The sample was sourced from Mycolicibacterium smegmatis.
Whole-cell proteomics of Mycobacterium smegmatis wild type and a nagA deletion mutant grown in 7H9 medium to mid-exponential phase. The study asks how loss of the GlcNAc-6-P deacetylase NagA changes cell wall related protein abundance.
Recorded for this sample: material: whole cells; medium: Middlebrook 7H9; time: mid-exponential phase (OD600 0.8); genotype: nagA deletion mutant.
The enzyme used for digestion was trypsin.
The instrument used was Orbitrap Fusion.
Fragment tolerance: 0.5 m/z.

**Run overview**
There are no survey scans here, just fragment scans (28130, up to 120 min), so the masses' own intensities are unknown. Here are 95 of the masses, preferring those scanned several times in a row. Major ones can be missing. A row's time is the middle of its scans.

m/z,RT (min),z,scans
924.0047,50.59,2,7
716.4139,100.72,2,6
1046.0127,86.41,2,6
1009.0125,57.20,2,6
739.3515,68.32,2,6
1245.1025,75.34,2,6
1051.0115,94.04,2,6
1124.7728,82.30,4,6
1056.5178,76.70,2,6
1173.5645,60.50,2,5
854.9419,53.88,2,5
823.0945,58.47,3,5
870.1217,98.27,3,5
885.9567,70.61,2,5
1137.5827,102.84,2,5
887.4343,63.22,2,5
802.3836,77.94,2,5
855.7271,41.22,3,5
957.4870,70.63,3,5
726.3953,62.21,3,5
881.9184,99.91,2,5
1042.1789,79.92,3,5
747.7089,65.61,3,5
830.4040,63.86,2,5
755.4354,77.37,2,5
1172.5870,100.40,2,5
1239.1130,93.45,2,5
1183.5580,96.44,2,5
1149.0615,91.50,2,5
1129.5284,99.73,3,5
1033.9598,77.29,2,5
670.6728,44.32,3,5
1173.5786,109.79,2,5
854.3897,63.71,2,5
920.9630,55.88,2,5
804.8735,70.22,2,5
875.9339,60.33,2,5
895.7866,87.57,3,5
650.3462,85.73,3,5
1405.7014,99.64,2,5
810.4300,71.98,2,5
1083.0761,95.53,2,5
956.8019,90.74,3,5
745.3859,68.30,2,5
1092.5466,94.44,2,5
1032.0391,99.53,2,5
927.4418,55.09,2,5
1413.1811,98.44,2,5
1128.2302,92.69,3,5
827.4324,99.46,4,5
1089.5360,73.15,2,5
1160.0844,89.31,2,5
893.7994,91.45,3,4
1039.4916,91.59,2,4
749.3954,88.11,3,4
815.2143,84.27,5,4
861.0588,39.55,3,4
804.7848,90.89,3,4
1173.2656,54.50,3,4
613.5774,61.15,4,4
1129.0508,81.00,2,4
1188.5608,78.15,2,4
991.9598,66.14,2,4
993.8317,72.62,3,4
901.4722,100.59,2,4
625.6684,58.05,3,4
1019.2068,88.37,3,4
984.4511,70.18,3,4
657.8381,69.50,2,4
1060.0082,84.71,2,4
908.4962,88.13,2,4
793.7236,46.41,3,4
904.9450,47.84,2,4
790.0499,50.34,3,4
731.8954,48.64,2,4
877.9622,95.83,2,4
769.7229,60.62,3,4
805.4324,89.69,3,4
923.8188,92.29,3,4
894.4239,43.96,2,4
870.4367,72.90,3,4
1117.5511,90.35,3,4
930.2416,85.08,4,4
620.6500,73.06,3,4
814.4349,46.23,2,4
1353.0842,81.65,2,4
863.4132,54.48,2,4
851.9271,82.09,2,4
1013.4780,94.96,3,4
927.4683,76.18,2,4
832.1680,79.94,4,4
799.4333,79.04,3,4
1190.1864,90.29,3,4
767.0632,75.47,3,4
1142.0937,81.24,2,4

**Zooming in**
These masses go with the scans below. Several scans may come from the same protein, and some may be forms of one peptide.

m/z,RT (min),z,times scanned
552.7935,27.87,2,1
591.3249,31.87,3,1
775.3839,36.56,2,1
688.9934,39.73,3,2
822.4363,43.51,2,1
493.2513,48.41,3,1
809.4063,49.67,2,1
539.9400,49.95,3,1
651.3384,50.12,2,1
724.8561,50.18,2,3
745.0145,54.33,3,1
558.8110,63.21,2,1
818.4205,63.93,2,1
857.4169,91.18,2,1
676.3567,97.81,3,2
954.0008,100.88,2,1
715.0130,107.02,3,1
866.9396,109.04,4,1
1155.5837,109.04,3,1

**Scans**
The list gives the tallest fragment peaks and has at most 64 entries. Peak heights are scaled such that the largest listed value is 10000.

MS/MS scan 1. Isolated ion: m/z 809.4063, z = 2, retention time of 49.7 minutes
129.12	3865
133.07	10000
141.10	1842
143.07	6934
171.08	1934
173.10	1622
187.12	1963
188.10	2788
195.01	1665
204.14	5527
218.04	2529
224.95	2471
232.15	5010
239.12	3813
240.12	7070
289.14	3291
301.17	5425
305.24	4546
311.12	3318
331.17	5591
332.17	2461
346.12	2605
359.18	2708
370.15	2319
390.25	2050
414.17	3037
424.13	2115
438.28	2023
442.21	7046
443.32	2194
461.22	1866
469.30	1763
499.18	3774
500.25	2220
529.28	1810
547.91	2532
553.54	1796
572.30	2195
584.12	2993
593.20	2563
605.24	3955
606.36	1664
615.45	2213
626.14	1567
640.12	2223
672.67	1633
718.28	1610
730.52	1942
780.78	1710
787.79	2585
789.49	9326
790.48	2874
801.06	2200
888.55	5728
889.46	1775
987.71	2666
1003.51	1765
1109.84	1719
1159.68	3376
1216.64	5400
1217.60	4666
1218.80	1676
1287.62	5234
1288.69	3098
Peaks accounted for:
y7 789.49
y4 442.21
a2 143.07
y8 888.55
b3 331.17
y12 1216.64
y13 1287.62
y12 13C 1217.60
y3 305.24
y5 605.24
y1-18 129.12
y11 1159.68
y13 13C 1288.69
y7 13C 790.48
y9 987.71
y2 218.04
y4 13C 443.32
b2 171.08
y8 13C 889.46
y5 13C 606.36
y6 718.28
Assignment: GLC(cam)AGGDVVALYHSAK 99%

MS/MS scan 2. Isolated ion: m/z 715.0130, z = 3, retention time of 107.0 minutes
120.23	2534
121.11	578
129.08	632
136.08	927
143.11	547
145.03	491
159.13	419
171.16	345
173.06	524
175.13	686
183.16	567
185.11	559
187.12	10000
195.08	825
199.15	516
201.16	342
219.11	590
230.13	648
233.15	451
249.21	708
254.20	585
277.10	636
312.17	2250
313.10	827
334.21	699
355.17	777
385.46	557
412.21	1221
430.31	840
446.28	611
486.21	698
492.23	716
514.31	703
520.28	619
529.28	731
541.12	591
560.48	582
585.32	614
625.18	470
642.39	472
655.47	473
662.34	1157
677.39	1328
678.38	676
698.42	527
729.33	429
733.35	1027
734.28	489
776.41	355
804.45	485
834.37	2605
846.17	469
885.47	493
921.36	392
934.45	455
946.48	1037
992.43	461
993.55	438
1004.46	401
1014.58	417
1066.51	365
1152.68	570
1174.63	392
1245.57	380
Peaks accounted for:
F immonium 120.23
y2 312.17
y5 677.39
y8 946.48
b7-18 733.35
Y immonium 136.08
y4 514.31
y1 175.13
y5 13C 678.38
y10 1174.63
y11 1245.57
b10-18 1066.51
y6 776.41
Assignment: GGFDNLFFADLIGVYSDHR 99%

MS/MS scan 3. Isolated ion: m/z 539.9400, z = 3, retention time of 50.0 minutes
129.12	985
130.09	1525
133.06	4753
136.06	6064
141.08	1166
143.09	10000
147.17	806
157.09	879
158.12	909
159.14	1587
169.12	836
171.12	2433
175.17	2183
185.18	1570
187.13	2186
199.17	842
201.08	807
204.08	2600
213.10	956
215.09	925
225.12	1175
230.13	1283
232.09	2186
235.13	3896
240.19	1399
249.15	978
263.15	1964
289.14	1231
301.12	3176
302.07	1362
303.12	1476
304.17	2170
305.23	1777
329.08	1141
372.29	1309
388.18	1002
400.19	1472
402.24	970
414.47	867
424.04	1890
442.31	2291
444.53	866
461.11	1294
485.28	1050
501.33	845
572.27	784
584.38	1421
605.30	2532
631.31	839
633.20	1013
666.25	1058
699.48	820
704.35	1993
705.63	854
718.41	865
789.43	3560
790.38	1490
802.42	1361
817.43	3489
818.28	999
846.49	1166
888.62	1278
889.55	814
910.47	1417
The same neutral mass as scan 1, at another charge and at about the same time. Shared peaks include that scan's b2, y3, y4, y5, y6 and y7.
Peaks accounted for:
a2 143.09
Y immonium 136.06
y7 789.43
y5 605.30
b2 171.12
y4 442.31
y3 305.23
y1-17 130.09
y7 13C 790.38
a3 or y5^2 303.12
y1-18 129.12
b4 402.24
y6 718.41
b7 631.31
y1 147.17
y11-17^2 572.27
Assignment: GLC(cam)AGGDVVALYHSAK 99%

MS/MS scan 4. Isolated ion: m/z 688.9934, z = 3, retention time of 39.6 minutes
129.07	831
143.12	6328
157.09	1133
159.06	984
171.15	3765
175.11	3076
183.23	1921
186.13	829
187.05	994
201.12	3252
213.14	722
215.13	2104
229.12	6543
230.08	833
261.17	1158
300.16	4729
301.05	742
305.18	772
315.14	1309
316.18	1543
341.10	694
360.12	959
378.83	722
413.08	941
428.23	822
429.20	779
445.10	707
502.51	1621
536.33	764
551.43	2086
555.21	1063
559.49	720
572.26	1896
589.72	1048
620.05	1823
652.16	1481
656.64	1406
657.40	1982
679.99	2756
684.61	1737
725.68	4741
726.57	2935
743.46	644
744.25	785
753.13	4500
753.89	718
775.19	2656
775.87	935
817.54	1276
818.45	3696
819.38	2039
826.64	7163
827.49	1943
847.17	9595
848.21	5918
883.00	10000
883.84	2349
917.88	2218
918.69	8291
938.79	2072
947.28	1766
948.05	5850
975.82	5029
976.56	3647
Peaks accounted for:
y13^2 883.00
y12^2 826.64
a2 143.12
b3 300.16
y11^2 753.13
b2 171.15
y1 175.11
y12^3 551.43
y4 572.26
y9^2 620.05
y14^2 947.28
y10^2 684.61
y11^3 502.51
y12-18^2 817.54
y1-18 157.09
y8^2 or y4-17 555.21
y2-17 305.18
Assignment: AVELFHEEHERDYSFR via the M+1 peak 99%

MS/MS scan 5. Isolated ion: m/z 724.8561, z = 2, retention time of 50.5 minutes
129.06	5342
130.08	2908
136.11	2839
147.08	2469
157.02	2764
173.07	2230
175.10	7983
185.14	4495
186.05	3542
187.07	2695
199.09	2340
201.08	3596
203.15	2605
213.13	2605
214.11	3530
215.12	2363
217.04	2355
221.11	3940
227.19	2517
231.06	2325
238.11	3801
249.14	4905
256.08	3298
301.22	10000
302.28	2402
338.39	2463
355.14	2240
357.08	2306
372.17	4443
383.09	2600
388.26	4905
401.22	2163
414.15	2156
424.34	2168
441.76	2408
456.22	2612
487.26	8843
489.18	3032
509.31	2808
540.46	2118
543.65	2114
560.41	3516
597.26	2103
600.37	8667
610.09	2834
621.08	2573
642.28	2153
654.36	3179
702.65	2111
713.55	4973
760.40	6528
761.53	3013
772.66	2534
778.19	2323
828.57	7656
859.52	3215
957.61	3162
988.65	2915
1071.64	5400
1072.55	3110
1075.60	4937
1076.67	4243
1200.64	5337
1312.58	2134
Peaks accounted for:
y4 487.26
y5 600.37
y1 175.10
y7 828.57
y9 1071.64
y10 1200.64
y6 713.55
b2 249.14
y3 388.26
a2 221.11
y8 957.61
y9 13C 1072.55
b2-18 231.06
Assignment: M(ox)TENEDILVNVR 99%

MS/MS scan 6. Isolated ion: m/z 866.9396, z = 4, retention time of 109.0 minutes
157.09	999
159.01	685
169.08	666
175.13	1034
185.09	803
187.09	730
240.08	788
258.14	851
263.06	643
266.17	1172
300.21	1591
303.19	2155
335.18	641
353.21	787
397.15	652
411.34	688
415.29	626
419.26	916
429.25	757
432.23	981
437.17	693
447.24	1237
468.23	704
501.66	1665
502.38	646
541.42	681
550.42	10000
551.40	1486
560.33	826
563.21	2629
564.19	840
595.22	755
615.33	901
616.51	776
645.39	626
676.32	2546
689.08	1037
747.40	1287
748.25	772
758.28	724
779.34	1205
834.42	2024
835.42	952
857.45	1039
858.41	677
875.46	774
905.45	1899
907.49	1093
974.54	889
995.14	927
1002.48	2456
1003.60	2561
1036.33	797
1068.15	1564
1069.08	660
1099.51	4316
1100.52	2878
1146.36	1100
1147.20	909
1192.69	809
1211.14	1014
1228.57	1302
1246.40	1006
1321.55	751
Peaks accounted for:
y10^2 550.42
y10 1099.51
y10 13C 1100.52
y4 563.21
y19^2 1003.60
y5 676.32
y9 1002.48
y2 303.19
y7 834.42
y8 905.45
y9^2 501.66
b3 300.21
y20^2 1068.15
y11 1228.57
y6 747.40
b4 447.24
y22^2 1146.36
b8-18 857.45
y1 175.13
y24^2 1246.40
a2 or y1-18 157.09
y3 432.23
y7 13C 835.42
a4 419.26
b9 974.54
y4 13C 564.19
b5 560.33
b2 185.09
b8 875.46
y6 13C 748.25
b4-18 429.25
b7-18 758.28
b8-18 13C 858.41
y3-17 415.29
Assignment: LADFIESVVAEGVEQALSAHAVEPPASALMEQR 99%

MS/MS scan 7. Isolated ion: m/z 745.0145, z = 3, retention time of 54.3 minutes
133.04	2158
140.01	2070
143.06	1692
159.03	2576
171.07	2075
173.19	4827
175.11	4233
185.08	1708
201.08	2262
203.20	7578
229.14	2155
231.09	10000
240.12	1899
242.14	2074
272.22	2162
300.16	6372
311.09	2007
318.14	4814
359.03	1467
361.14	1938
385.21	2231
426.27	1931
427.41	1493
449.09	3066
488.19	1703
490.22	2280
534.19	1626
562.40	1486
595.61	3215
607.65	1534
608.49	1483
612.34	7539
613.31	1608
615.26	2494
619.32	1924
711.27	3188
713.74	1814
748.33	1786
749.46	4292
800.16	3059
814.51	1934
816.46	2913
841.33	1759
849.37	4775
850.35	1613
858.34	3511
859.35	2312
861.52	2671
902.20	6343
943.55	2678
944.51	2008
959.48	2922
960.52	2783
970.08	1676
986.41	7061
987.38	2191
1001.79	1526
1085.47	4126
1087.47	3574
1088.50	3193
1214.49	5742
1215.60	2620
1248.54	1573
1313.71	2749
Peaks accounted for:
b2 231.09
a2 203.20
y8 986.41
b3-18 300.16
y16^2 902.20
y10 1214.49
b3 318.14
y7 849.37
y13^2 749.46
y1 175.11
y9 1085.47
y14^2 800.16
y11 1313.71
y10 13C 1215.60
b12-18^2 615.26
y4 490.22
y8 13C 987.38
y2-18 272.22
y3 361.14
y5 619.32
y12^2 713.74
y6 748.33
b5 488.19
y7 13C 850.35
y10^2 607.65
Assignment: TESLGM(ox)TALVEVHTEEEADR 99%

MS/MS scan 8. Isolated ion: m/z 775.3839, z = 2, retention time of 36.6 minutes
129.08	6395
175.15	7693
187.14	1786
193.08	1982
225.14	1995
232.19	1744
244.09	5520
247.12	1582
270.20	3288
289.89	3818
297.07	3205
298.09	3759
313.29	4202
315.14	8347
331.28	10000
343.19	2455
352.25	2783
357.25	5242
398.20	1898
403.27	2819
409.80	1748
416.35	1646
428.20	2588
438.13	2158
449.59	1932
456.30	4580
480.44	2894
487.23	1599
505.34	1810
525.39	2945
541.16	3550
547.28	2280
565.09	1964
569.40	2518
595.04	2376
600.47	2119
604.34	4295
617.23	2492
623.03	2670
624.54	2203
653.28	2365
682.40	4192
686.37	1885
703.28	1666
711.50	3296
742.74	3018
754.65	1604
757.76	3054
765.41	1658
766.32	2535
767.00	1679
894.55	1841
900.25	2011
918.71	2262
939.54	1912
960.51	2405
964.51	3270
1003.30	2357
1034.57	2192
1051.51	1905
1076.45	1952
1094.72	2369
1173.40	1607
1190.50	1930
Peaks accounted for:
y2 331.28
y1 175.15
b3 244.09
b5 456.30
y9^2 604.34
y2-18 313.29
y11^2 682.40
a5 or y3-18 428.20
precursor-18^2 766.32
b6 569.40
b4 343.19
y8 1094.72
b5-18 438.13
y8-18 or a10 1076.45
y5-17 686.37
b2 187.14
y6^2 409.80
y5 703.28
Assignment: GEGVLLYDEQDRR 99%

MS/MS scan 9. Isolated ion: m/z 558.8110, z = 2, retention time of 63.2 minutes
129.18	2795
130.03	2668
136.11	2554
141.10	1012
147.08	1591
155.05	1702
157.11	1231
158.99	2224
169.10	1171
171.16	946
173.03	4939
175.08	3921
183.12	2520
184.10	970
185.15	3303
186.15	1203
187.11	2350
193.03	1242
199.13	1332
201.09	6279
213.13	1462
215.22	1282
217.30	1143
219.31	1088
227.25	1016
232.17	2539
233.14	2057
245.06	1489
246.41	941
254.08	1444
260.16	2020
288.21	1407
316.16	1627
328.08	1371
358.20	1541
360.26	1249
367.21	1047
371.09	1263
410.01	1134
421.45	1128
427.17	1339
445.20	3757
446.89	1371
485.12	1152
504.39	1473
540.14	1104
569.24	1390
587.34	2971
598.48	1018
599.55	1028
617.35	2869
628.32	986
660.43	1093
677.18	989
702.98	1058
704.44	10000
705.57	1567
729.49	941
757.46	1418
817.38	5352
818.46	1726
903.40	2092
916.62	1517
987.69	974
Peaks accounted for:
y6 704.44
b2 201.09
y7 817.38
a2 173.03
y5 617.35
b2-18 183.12
y2 260.16
y7 13C 818.46
y1 147.08
y6 13C 705.57
y8 916.62
y4 504.39
y9 987.69
Assignment: EAVISLDEIK 99%

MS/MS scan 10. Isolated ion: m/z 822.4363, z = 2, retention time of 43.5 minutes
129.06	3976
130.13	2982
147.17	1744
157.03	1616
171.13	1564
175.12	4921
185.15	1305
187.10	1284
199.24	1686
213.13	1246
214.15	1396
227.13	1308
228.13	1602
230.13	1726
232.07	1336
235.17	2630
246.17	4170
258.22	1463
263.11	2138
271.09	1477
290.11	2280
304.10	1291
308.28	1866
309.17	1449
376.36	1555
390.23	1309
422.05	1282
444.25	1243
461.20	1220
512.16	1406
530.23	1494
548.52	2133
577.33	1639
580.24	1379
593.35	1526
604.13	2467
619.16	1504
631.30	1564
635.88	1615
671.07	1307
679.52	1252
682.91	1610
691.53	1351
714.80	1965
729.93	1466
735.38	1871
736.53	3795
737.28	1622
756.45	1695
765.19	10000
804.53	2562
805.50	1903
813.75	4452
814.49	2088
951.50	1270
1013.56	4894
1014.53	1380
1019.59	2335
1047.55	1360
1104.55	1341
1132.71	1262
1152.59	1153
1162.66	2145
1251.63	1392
Peaks accounted for:
y12^2 765.19
y1 175.12
y8 1013.56
precursor-18^2 813.75
y2 246.17
a2 235.17
b8 1019.59
b2 263.11
y6-18 or b12^2 735.38
y1-18 157.03
y2-18 228.13
b5 631.30
y4 512.16
b10-18 or y10-17 1251.63
y8 13C 1014.53
b9 1132.71
y9-17 1152.59
Assignment: DFIVRPYQIHEAR 99%

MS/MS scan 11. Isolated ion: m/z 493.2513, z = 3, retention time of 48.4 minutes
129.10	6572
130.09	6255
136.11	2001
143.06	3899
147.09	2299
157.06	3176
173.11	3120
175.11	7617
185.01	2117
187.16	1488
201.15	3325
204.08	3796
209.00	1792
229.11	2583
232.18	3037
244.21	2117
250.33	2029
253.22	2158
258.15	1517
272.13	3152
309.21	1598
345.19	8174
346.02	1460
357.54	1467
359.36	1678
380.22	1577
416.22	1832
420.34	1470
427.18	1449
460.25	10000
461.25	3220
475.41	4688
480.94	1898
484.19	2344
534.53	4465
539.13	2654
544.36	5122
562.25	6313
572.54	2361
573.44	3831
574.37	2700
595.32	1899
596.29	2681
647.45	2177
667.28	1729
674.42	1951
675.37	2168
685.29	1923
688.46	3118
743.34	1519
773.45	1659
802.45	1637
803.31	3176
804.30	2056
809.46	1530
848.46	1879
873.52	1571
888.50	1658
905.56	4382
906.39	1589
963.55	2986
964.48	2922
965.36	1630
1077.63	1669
Peaks accounted for:
y4 460.25
y3 345.19
y1 175.11
a1 129.10
b5 562.25
b5-18 544.36
b4 475.41
b8 905.56
y5 573.44
y4 13C 461.25
y1-18 157.06
y7 803.31
y3^2 173.11
y6 688.46
b6 675.37
y7 13C 804.30
b8 13C 906.39
Assignment: RFNGSLDDLDAVR 99%

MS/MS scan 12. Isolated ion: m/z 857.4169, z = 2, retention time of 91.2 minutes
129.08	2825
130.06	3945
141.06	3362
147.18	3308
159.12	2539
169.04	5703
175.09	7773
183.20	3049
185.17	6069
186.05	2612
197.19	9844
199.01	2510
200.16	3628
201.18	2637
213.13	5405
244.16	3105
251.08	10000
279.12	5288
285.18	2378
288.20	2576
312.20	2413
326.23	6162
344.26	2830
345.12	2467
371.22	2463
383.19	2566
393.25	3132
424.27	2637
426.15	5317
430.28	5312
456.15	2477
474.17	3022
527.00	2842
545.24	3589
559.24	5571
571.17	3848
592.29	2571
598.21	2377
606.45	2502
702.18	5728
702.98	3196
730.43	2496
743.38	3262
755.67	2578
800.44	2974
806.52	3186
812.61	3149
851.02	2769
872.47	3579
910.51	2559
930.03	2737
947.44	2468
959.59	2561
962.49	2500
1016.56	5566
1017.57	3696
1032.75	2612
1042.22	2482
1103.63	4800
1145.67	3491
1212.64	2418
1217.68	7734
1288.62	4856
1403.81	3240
Peaks accounted for:
a2 251.08
y1 175.09
y12 1217.68
y5 559.24
y10 1016.56
b3 426.15
y4 430.28
b2 279.12
y13 1288.62
y11 1103.63
y10 13C 1017.57
y8 872.47
y7 743.38
y2 288.20
y9 959.59
Assignment: MFFANSGSEAIEAALR 99%

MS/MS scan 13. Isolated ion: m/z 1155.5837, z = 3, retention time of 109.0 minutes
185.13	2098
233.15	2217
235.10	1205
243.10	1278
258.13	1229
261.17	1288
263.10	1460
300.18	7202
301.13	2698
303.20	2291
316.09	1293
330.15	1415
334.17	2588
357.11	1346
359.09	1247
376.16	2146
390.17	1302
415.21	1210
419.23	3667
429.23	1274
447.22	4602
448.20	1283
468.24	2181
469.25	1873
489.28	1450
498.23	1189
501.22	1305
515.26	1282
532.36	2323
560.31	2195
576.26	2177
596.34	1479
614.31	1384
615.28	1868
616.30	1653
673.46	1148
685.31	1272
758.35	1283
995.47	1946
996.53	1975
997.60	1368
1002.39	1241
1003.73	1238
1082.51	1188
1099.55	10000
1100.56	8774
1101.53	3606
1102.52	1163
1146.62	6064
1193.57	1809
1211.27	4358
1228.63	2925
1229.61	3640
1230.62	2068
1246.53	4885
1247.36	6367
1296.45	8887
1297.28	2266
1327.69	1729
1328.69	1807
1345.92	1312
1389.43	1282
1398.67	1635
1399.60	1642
The same neutral mass as scan 6, in a different charge state and at about the same time. Recurring here: that scan's b4, b5, y2, y9, y10, y11, y19^2 and y24^2.
Peaks accounted for:
y10 1099.55
y10 13C 1100.56
b3 300.18
y24^2 1246.53
b4 447.22
a4 419.23
y11 1228.63
a5 532.36
y2 303.20
b5 560.31
b2 185.13
y12 13C 1328.69
y12 1327.69
y13 13C 1399.60
y13 1398.67
b4 13C 448.20
b7-18 758.35
b4-18 429.23
y9 1002.39
y19^2 1003.73
y3-17 415.21
y10-17 1082.51
Assignment: LADFIESVVAEGVEQALSAHAVEPPASALMEQR 90%

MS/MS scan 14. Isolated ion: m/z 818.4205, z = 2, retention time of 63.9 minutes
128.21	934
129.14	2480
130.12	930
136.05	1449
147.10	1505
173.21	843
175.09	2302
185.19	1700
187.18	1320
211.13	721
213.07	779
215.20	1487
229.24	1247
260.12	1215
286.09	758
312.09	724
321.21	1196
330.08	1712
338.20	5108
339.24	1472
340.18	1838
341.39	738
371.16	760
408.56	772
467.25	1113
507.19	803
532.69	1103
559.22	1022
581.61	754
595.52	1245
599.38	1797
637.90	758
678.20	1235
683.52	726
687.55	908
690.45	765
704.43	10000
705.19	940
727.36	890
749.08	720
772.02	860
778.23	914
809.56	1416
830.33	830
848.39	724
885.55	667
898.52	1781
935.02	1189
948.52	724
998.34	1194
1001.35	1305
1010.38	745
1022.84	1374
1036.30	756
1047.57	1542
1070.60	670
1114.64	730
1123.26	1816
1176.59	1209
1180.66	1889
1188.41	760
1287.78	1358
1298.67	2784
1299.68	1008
Peaks accounted for:
y11^2 704.43
y2 338.20
b11 1298.67
y1 175.09
b3 330.08
y8-17 1047.57
Y immonium 136.05
precursor-18^2 809.56
b2 229.24
y4 595.52
y9-17 1176.59
y2-17 321.21
y3 467.25
b11 13C 1299.68
b6-18 683.52
b3-18 312.09
b2-18 211.13
b8 885.55
Assignment: LDTLEEALRQEYR 99%

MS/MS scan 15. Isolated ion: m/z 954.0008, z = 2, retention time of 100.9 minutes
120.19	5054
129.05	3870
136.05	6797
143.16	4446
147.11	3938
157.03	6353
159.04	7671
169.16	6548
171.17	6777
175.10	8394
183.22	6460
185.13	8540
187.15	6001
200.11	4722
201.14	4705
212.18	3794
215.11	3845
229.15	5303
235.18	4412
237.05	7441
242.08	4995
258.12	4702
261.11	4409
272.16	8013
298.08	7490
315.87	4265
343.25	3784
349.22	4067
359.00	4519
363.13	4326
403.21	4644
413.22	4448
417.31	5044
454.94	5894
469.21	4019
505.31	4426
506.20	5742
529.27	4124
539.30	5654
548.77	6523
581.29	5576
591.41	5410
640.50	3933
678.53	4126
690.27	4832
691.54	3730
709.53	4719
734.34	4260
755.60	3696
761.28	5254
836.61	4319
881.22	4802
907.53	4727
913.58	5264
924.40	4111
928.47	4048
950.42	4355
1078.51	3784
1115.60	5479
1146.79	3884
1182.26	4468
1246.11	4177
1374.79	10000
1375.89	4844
Peaks accounted for:
y14 1374.79
b2 171.17
y11^2 539.30
y5 591.41
F immonium 120.19
b3 242.08
y14 13C 1375.89
y9 907.53
y2-18 200.11
a2 143.16
y8 836.61
y6 678.53
y3 349.22
y1 147.11
y1-18 129.05
Assignment: GLASGFPLSGIAASSELMAK 99%

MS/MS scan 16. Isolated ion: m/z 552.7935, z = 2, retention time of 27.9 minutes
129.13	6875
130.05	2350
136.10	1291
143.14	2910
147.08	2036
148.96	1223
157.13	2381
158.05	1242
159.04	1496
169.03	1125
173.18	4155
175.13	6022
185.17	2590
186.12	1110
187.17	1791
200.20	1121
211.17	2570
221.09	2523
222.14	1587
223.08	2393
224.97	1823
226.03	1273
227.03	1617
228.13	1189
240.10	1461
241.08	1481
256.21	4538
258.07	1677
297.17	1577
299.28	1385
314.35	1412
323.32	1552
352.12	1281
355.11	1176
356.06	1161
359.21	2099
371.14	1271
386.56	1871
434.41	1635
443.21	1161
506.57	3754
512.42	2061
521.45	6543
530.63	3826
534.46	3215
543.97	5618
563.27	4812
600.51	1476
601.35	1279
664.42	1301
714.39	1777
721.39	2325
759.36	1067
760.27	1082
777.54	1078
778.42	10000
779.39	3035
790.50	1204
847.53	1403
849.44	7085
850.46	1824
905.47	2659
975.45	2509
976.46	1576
Peaks accounted for:
y7 778.42
y8 849.44
y1 175.13
precursor-18^2 543.97
y4 563.27
b3 256.21
y7 13C 779.39
b2 143.14
y1-18 157.13
y6 721.39
y8 13C 850.46
a4 299.28
y5 664.42
Y immonium 136.10
Assignment: AALAGGTPYQR 99%

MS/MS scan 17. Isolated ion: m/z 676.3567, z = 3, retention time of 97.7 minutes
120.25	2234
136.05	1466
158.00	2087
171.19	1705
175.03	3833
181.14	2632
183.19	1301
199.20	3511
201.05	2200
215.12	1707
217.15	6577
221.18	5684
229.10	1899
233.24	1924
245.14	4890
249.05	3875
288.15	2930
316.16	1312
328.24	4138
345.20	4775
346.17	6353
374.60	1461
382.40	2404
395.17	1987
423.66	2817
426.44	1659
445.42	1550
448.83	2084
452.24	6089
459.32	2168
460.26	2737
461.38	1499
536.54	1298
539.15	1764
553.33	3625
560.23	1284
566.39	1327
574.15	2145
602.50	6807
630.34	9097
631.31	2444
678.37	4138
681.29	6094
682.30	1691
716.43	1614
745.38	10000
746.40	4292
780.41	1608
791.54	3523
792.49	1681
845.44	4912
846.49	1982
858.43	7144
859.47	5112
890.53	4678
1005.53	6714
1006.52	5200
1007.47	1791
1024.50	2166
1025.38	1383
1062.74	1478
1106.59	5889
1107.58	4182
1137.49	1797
Peaks accounted for:
y6 681.29
y4 or b5 452.24
b9 890.53
b7 678.37
y1 175.03
y5 553.33
b8 791.54
y9 1024.50
b4 or y3 395.17
y10 1137.49
y2-17 215.12
y6 13C 682.30
b8 13C 792.49
y7 780.41
Y immonium 136.05
y9 13C 1025.38
b11^2 or y10-18^2 560.23
Assignment: ADAHGILLVLDEVQTGYGR 99%

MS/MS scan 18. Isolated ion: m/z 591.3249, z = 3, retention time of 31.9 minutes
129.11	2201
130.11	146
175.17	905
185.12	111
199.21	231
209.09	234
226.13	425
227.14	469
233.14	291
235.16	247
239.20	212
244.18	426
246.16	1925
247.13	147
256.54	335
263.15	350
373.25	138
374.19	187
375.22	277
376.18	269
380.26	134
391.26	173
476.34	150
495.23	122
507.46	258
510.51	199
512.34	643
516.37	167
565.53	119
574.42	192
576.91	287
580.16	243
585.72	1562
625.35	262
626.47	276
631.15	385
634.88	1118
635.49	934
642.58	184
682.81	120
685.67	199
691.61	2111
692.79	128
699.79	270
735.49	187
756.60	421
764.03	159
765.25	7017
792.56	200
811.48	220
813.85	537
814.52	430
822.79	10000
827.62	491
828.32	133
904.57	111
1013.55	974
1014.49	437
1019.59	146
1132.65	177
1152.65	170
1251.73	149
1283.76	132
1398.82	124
Relative to scan 10, this peptide measures about 128.09 Da heavier. Recurring here: that scan's y1, y2, y4, y8 and y12^2. Shifted by that mass: scan 10's b2 to 391.26 (b3 here).
Peaks accounted for:
y13^2 822.79
y12^2 765.25
y11^2 691.61
y2 246.16
y10^2 634.88
y8 1013.55
y1 175.17
y4 512.34
b2-17 227.14
y8 13C 1014.49
b2 244.18
b2-18 226.13
b10^2 631.15
y3 375.22
y5 625.35
y8^2 507.46
b3 391.26
b8 1019.59
Assignment: KDFIVRPYQIHEAR 99%

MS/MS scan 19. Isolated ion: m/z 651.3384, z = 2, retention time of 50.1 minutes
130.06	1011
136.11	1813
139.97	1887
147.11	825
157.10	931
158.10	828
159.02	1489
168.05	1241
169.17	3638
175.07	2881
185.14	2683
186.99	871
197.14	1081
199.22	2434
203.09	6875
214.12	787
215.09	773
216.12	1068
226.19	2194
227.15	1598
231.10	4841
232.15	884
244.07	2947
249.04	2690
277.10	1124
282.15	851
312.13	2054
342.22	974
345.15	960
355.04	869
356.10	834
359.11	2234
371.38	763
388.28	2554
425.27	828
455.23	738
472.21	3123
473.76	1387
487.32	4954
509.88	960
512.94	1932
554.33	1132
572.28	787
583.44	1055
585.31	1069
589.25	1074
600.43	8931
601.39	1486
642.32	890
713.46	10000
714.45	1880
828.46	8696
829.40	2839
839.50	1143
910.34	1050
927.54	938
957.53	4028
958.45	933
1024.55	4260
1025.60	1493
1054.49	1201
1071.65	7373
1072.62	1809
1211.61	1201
Relative to scan 5, the neutral mass is about 147.04 Da lighter. Recurring here: scan 5's y1, y3, y4, y5, y6, y7, y8 and y9.
Peaks accounted for:
y6 713.46
y5 600.43
y7 828.46
y9 1071.65
a2 203.09
y4 487.32
b2 231.10
y8 957.53
y1 175.07
y7 13C 829.40
y3 388.28
y6 13C 714.45
y9 13C 1072.62
y5 13C 601.39
b5 589.25
b3 345.15
y8 13C 958.45
y1-18 157.10
precursor-18^2 642.32
b2-17 214.12
b5-17 572.28
y3-17 371.38
Assignment: TENEDILVNVR 99%

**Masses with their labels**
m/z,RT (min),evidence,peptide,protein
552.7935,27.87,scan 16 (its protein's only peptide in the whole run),AALAGGTPYQR,kstR (rests on one peptide)
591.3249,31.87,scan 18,KDFIVRPYQIHEAR,trpC
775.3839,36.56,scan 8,GEGVLLYDEQDRR,(S)-3-amino-2-methylpropionate transaminase (I7FBL3)
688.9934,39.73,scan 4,AVELFHEEHERDYSFR via the M+1 peak,5-oxoprolinase (ATP-hydrolyzing) (I7G417)
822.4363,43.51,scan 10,DFIVRPYQIHEAR,trpC
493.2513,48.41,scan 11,RFNGSLDDLDAVR,trpC
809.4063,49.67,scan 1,GLC(cam)AGGDVVALYHSAK,echA9
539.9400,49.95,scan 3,GLC(cam)AGGDVVALYHSAK,echA9
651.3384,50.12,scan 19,TENEDILVNVR,echA9
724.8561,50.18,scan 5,M(ox)TENEDILVNVR,echA9
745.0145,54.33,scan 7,TESLGM(ox)TALVEVHTEEEADR,trpC
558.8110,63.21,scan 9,EAVISLDEIK,trpC
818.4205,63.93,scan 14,LDTLEEALRQEYR,echA9
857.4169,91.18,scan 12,MFFANSGSEAIEAALR,(S)-3-amino-2-methylpropionate transaminase (I7FBL3)
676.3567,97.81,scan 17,ADAHGILLVLDEVQTGYGR,(S)-3-amino-2-methylpropionate transaminase (I7FBL3)
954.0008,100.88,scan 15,GLASGFPLSGIAASSELMAK,(S)-3-amino-2-methylpropionate transaminase (I7FBL3)
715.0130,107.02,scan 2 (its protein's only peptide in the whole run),GGFDNLFFADLIGVYSDHR,Monooxygenase (A0QZM7) (rests on one peptide)
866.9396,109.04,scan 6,LADFIESVVAEGVEQALSAHAVEPPASALMEQR,echA9
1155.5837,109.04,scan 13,LADFIESVVAEGVEQALSAHAVEPPASALMEQR,echA9

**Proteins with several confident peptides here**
- Scans 1, 3, 5, 6, 13, 14 and 19: 5 peptides of 3-hydroxyisobutyryl-CoA hydrolase (echA9, I7GDU3). These scans cover residues 1-12, 62-77, 191-223 and 278-290 of its 348 residues.
- Scans 7, 9, 10, 11 and 18: 5 peptides of Indole-3-glycerol phosphate synthase (trpC, A0QX95). These scans cover residues 22-31, 97-109, 119-132 and 158-177 of its 272 residues.
- Scans 8, 12, 15 and 17: 4 peptides of (S)-3-amino-2-methylpropionate transaminase (MSMEI_2427, I7FBL3). These scans cover residues 19-31, 93-108, 222-240 and 262-281 of its 417 residues.